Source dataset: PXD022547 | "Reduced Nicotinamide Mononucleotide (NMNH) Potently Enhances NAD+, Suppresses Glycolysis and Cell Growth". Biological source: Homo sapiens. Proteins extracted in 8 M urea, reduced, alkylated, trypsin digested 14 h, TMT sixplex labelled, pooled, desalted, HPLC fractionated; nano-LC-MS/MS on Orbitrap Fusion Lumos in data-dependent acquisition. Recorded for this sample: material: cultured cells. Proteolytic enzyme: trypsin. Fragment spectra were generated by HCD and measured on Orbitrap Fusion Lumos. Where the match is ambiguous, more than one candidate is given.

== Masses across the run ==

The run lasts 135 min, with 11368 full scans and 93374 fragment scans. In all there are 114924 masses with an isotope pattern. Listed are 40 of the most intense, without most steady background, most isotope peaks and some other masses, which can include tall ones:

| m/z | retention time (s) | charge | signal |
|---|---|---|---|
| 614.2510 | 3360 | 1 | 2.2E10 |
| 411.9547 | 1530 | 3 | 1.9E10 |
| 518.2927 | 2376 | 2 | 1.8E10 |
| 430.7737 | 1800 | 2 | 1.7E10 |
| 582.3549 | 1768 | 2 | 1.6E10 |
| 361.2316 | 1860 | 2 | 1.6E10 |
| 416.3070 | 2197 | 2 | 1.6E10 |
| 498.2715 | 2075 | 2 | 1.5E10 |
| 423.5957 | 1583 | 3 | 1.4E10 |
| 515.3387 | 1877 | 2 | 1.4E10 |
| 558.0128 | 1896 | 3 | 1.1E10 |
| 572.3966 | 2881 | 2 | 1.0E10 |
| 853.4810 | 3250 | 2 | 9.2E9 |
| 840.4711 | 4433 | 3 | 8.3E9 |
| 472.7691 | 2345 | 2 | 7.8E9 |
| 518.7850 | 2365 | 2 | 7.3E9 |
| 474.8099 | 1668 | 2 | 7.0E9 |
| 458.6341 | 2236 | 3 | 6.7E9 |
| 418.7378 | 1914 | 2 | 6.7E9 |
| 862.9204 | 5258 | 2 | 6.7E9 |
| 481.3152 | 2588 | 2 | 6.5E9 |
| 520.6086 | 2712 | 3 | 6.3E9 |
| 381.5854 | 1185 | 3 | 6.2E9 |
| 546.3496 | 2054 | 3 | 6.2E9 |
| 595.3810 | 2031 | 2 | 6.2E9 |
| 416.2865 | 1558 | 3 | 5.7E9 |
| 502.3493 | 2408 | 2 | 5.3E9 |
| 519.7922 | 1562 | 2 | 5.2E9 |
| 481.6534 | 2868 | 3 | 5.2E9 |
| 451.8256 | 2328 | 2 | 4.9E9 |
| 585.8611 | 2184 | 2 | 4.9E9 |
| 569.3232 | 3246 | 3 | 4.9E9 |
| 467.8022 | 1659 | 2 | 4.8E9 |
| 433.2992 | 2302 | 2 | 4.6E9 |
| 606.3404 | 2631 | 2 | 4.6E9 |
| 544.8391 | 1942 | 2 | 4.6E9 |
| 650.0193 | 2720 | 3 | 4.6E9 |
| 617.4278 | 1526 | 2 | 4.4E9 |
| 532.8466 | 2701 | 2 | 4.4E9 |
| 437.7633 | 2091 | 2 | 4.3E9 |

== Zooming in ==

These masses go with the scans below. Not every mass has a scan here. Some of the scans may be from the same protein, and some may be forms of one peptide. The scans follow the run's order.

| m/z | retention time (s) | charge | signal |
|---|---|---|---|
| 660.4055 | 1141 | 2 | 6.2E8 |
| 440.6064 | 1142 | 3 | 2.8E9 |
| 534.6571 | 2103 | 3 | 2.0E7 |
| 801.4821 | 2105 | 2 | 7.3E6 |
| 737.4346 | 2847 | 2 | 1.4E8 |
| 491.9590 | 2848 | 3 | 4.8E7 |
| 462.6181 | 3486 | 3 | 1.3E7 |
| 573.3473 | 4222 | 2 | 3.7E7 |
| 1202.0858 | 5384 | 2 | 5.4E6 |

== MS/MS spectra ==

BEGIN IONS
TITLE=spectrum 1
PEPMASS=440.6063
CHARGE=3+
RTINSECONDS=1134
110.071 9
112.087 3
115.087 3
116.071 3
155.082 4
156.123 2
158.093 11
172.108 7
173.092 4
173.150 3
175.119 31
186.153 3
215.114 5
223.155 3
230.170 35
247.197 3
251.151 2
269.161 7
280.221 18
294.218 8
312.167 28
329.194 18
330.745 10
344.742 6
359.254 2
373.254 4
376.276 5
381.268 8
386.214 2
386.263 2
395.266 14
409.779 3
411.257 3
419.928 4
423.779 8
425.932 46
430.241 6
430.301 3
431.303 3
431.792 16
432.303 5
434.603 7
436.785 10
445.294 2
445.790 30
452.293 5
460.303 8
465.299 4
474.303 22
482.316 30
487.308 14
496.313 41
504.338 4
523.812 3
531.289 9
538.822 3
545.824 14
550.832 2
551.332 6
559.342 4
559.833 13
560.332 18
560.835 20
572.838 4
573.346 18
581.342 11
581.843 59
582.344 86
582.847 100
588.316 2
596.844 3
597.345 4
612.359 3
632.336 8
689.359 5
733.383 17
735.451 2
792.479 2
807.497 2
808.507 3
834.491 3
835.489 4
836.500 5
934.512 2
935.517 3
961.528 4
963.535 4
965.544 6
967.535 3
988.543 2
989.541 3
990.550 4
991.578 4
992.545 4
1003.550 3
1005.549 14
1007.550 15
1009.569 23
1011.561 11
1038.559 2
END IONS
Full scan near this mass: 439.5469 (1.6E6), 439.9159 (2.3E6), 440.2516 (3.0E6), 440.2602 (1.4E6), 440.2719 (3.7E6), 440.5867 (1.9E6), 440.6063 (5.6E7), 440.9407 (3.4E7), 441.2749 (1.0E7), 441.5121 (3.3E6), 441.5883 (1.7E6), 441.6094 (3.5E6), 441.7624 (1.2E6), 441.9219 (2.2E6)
Ranking:
#1 (tmt)-K(tmt)TTTTPGR (prob. 99%)
Protein: High mobility group protein HMG-I/HMG-Y (HMGA1, P17096)
Fragment annotation: imm(R-NH3) (112.09) | y1-NH3 (158.09) | y1 (175.12) | y2-NH3 (215.11) | intact tag (230.17) | b1²⁺ (294.22) | y3-NH3 (312.17) | y3 (329.19) | b2²⁺ (344.74) | b3-H2O²⁺ (386.26) | b3²⁺ (395.27) | y4 (430.24) | precursor-H2O³⁺ (434.60) | b4-H2O²⁺ (436.79) | b4²⁺ (445.79) | b5-H2O²⁺ (487.31) | b5²⁺ (496.31) | y5 (531.29) | b7²⁺ (573.35) | y6 (632.34) | y7 (733.38)

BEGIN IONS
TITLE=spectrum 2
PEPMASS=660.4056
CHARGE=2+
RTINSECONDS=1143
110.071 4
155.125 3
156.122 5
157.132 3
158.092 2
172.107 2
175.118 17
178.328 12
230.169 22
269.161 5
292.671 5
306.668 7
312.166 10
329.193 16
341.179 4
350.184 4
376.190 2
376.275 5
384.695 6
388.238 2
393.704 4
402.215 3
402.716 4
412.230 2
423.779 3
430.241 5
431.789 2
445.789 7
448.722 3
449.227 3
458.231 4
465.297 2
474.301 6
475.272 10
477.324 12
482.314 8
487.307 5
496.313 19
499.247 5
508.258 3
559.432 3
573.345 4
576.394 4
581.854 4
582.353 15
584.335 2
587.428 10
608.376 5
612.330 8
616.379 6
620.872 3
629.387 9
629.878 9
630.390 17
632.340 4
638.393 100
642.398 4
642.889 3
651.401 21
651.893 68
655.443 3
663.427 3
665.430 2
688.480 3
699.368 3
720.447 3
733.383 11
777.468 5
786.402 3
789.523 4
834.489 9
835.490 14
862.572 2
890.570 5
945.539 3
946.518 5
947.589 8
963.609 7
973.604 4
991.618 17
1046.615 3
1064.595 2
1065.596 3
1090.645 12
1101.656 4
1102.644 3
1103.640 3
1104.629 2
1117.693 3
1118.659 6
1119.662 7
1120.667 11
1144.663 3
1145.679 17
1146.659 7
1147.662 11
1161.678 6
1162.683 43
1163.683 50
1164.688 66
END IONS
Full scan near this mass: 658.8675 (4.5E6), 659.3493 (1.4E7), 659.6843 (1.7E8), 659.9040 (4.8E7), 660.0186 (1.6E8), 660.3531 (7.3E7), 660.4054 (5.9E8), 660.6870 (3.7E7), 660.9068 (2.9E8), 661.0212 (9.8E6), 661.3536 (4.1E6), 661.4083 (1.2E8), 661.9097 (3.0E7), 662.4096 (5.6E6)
The same neutral mass as scan 1, in a different charge state and at about the same time. The peaks in common include scan 1's b4²⁺, b5²⁺, b7²⁺, y1, y3, y4, y6 and y7.
Ranking:
#1 (tmt)-K(tmt)TTTTPGR (prob. 95%)
Protein: High mobility group protein HMG-I/HMG-Y (HMGA1, P17096)
Fragment annotation: y1-NH3 (158.09) | y1 (175.12) | intact tag (230.17) | y3-NH3 (312.17) | y3 (329.19) | y4-H2O (412.23) | y4 (430.24) | b4²⁺ (445.79) | b5-H2O²⁺ (487.31) | b5²⁺ (496.31) | a1 (559.43) | b7²⁺ (573.35) | b1 (587.43) | y6 (632.34) | precursor-H2O²⁺ (651.40) | precursor-NH3²⁺ (651.89) | b2 (688.48) | y7 (733.38) | b3 (789.52) | a4 (862.57) | b4 (890.57) | b5-H2O (973.60) | b5 (991.62)
Another precursor seems to contribute: (tmt)-ASSHSSQTQGGGSVTK(tmt)/3 at m/z 659.68, with y1 (376.28) | b2 (388.24) | b3 (475.27) | y2 (477.32) | y3 (576.39) | b4 (612.33) | y4 (663.43) | y5 (720.45) | y6 (777.47) | y7 (834.49)

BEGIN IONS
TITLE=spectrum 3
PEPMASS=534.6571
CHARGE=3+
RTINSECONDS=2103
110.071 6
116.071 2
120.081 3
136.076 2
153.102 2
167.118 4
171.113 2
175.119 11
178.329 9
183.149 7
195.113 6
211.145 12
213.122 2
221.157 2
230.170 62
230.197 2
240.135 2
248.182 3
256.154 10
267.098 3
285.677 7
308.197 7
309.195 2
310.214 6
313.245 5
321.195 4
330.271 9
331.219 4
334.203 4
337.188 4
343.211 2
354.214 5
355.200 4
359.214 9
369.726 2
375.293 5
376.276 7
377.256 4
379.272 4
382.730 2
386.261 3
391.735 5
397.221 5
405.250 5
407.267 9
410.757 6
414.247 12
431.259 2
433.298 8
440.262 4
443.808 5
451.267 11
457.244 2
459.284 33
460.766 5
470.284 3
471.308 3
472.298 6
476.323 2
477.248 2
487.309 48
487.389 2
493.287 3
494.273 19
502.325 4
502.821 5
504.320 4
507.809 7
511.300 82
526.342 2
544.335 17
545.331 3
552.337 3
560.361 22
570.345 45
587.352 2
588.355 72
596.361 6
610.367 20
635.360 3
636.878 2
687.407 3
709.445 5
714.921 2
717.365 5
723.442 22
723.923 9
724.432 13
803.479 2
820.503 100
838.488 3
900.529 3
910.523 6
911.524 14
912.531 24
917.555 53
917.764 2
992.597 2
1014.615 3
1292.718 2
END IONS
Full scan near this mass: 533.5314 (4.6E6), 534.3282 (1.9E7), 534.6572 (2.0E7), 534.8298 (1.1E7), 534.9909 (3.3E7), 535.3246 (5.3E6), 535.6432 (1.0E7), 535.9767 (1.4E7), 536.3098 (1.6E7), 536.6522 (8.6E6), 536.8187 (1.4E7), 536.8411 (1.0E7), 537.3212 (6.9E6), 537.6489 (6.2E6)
Ranking:
#1 K(tmt)ETPPPLVPPAAR (prob. 95%)
Protein: Methylosome protein WDR77 (WDR77, Q9BQA1)
Fragment annotation: internal-PP-CO (167.12) | y1 (175.12) | internal-PL-CO (183.15) | internal-PP (195.11) | internal-PL (211.15) | intact tag (230.17) | internal-PAA (240.14) | y5²⁺ (256.15) | b3-H2O²⁺ (285.68) | internal-PPL (308.20) | internal-PLV (310.21) | a1 (330.27) | b4-H2O²⁺ (334.20) | internal-PPAA (337.19) | b4²⁺ (343.21) | b5-H2O²⁺ (382.73) | b5²⁺ (391.74) | y4-NH3 (397.22) | internal-PPPL (405.25) | internal-PPLV (407.27) | y8²⁺ (410.76) | y4 (414.25) | b6-H2O²⁺ (431.26) | b6²⁺ (440.26) | y9²⁺ (459.28) | b2-NH3 (470.28) | b2 (487.31) | y5-NH3 (494.27) | internal-PPPLV (504.32) | y10²⁺ (507.81) | y5 (511.30) | a3 (560.36) | b3-H2O (570.35) | b3 (588.36) | y6 (610.37) | y8-NH3 (803.48) | y8 (820.50) | y9-NH3 (900.53) | y9 (917.56) | b7 (992.60) | y10 (1014.62)

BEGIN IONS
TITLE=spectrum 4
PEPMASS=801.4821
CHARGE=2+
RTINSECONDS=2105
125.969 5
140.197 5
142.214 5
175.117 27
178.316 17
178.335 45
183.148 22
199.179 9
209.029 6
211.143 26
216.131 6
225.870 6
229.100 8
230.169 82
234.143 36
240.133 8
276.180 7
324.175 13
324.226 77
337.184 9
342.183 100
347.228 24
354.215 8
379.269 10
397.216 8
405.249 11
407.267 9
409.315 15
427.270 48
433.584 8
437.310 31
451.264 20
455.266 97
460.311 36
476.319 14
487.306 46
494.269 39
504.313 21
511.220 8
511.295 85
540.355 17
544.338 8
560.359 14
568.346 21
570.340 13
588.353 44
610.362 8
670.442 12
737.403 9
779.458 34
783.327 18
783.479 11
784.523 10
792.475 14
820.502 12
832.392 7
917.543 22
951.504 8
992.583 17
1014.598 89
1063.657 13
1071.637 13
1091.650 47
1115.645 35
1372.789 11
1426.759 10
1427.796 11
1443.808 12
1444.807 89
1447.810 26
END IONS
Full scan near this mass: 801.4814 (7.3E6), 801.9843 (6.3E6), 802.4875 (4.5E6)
The same neutral mass as scan 3, at another charge and at about the same time. Recurring here: scan 3's b3, b7, y1, y5, y6, y8, y9 and y10.
Ranking:
#1 K(tmt)ETPPPLVPPAAR (prob. 95%)
Protein: Methylosome protein WDR77 (WDR77, Q9BQA1)
Fragment annotation: y1 (175.12) | intact tag (230.17) | internal-PAA (240.13) | internal-PPAA (337.18) | y4-NH3 (397.22) | internal-PPPL (405.25) | b2 (487.31) | y5-NH3 (494.27) | internal-PPPLV (504.31) | y5 (511.30) | a3 (560.36) | b3-H2O (570.34) | b3 (588.35) | y6 (610.36) | precursor-H2O²⁺ (792.48) | y8 (820.50) | y9 (917.54) | b7 (992.58) | y10 (1014.60) | a8 (1063.66) | b8 (1091.65) | y11 (1115.65)

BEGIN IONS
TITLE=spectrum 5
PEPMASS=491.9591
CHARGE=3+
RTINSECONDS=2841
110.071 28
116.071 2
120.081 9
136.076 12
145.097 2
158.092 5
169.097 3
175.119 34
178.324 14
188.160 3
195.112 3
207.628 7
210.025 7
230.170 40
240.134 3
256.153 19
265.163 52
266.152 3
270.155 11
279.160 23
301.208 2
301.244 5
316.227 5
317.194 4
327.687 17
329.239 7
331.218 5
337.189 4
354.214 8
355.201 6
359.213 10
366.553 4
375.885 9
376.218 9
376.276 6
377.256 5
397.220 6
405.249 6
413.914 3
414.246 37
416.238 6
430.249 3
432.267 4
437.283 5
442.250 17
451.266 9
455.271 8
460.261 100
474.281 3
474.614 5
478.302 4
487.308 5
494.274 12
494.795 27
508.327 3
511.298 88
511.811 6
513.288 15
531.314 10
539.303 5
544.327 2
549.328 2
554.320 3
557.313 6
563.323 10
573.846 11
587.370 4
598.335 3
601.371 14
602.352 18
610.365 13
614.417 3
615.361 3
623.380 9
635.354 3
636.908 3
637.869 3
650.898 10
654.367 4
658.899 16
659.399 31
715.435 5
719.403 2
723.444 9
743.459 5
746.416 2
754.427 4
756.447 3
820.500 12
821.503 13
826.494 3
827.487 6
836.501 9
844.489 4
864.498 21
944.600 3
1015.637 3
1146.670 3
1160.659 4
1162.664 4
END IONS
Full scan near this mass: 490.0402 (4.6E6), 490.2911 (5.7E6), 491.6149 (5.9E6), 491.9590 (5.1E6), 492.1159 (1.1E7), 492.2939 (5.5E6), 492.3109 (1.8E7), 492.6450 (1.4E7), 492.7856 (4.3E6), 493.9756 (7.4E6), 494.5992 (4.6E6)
Compared with scan 3, this peptide measures about 128.09 Da lighter. Shared peaks include scan 3's y1, y4, y5, y5²⁺, y6 and y8. Shifted by that mass: that scan's b2 to 359.21 (b1 here), b3 to 460.26 (b2 here), b7 to 864.50 (b6 here).
Ranking:
#1 (tmt)-ETPPPLVPPAAR (prob. 99%)
Protein: Methylosome protein WDR77 (WDR77, Q9BQA1)
Fragment annotation: y1-NH3 (158.09) | y1 (175.12) | y4²⁺ (207.63) | intact tag (230.17) | internal-PAA (240.13) | y5²⁺ (256.15) | internal-PPA (266.15) | y3 (317.19) | a1 (331.22) | internal-PPAA (337.19) | b1 (359.21) | y4-NH3 (397.22) | internal-PPPL (405.25) | y4 (414.25) | a2 (432.27) | b2-H2O (442.25) | b2 (460.26) | y5-NH3 (494.27) | y5 (511.30) | b3-H2O (539.30) | y11-H2O²⁺ (549.33) | b3 (557.31) | internal-PPPLVP (601.37) | y6 (610.37) | b4 (654.37) | y7 (723.44) | y8 (820.50) | y8+i (821.50) | b6 (864.50)

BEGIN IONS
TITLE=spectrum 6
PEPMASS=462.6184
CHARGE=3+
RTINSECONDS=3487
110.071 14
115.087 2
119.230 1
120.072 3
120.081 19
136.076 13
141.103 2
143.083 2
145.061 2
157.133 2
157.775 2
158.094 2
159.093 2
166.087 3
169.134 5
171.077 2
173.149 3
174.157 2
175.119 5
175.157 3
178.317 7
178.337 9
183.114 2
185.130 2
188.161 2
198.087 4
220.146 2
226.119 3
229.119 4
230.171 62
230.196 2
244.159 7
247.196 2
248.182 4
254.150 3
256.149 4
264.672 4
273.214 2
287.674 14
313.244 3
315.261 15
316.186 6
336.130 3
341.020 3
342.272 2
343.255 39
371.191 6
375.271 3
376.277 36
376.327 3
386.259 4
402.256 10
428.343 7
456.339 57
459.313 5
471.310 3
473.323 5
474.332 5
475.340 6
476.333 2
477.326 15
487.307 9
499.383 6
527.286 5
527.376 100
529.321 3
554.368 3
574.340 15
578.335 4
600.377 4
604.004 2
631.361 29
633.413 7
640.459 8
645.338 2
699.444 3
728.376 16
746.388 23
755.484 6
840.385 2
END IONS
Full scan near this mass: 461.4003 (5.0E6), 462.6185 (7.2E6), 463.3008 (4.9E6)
Ranking: no confident match

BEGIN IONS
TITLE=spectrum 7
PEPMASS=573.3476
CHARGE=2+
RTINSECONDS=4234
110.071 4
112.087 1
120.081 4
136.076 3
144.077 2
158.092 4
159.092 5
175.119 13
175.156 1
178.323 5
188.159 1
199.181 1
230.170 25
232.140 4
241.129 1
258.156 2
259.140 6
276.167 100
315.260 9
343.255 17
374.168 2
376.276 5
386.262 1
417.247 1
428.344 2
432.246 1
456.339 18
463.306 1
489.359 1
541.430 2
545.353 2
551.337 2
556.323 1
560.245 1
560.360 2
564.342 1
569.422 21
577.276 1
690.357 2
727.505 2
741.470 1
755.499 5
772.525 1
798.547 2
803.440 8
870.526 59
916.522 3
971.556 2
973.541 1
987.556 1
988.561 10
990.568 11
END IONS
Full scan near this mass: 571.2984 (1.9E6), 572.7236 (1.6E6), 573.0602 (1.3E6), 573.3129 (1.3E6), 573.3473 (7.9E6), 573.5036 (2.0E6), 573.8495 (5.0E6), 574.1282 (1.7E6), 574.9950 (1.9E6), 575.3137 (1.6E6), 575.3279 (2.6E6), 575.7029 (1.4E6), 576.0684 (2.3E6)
Ranking:
#1 (tmt)-ILLWDTR (prob. 99%)
Protein: Methylosome protein WDR77 (WDR77, Q9BQA1) (or a close relative)
Fragment annotation: imm(R-NH3) (112.09) | y1-NH3 (158.09) | imm(W) (159.09) | y1 (175.12) | intact tag (230.17) | y2-H2O (258.16) | y2-NH3 (259.14) | y2 (276.17) | a1 (315.26) | b1 (343.26) | y3-NH3 (374.17) | a2 (428.34) | b2 (456.34) | a3 (541.43) | y4-NH3 (560.25) | precursor-H2O²⁺ (564.34) | b3 (569.42) | y4 (577.28) | y5 (690.36) | a4 (727.51) | b4 (755.50) | y6 (803.44) | b5 (870.53)

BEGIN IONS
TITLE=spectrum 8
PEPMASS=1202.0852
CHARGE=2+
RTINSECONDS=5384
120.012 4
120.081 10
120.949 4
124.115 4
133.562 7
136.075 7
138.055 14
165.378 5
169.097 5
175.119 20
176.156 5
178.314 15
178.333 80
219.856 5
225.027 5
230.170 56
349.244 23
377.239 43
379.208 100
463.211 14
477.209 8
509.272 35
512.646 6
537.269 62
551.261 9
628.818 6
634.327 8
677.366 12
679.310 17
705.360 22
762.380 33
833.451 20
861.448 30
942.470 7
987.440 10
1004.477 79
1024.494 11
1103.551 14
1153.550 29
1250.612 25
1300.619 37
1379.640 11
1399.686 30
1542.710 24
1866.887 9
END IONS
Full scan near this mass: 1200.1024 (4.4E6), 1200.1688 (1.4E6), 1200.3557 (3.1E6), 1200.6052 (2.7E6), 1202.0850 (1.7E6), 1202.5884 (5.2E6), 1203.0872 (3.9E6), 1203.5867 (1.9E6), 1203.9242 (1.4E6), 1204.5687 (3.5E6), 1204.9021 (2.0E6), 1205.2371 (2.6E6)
Ranking:
#1 (tmt)-FC(cam)PAGVYEFVPVEQGDGFR (prob. 99%)
Protein: Electron transfer flavoprotein-ubiquinone oxidoreductase, mitochondrial (ETFDH, Q16134)
Fragment annotation: imm(F) (120.08) | imm(Y) (136.08) | internal-PA (169.10) | y1 (175.12) | intact tag (230.17) | a1 (349.24) | b1 (377.24) | y3 (379.21) | y4-NH3 (477.21) | a2 (509.27) | b2 (537.27) | y5 (551.26) | b3 (634.33) | a4 (677.37) | y6 (679.31) | b4 (705.36) | b5 (762.38) | a6 (833.45) | b6 (861.45) | y9-NH3 (987.44) | y9 (1004.48) | b7 (1024.49) | y10 (1103.55) | b8 (1153.55) | y11 (1250.61) | b9 (1300.62) | y12 (1379.64) | b10 (1399.69) | y13 (1542.71) | y17 (1866.89)

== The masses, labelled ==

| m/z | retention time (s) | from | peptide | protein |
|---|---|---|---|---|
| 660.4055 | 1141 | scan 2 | (tmt)-K(tmt)TTTTPGR | HMGA1 |
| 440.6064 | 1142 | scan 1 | (tmt)-K(tmt)TTTTPGR | HMGA1 |
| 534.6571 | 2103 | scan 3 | K(tmt)ETPPPLVPPAAR | WDR77 |
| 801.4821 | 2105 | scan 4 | K(tmt)ETPPPLVPPAAR | WDR77 |
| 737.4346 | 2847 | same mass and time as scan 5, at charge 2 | (tmt)-ETPPPLVPPAAR | WDR77 |
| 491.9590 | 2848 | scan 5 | (tmt)-ETPPPLVPPAAR | WDR77 |
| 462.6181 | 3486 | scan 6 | unknown | - |
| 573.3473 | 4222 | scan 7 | (tmt)-ILLWDTR | WDR77 (or a close relative) |
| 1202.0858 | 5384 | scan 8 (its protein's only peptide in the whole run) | (tmt)-FC(cam)PAGVYEFVPVEQGDGFR | ETFDH (rests on one peptide) |

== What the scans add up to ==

- Scans 3, 4, 5 and 7: 3 peptides of Methylosome protein WDR77 (WDR77, Q9BQA1). These scans cover residues 3-15 and 192-198 of its 342 residues. 1 of the peptides could also come from a close relative.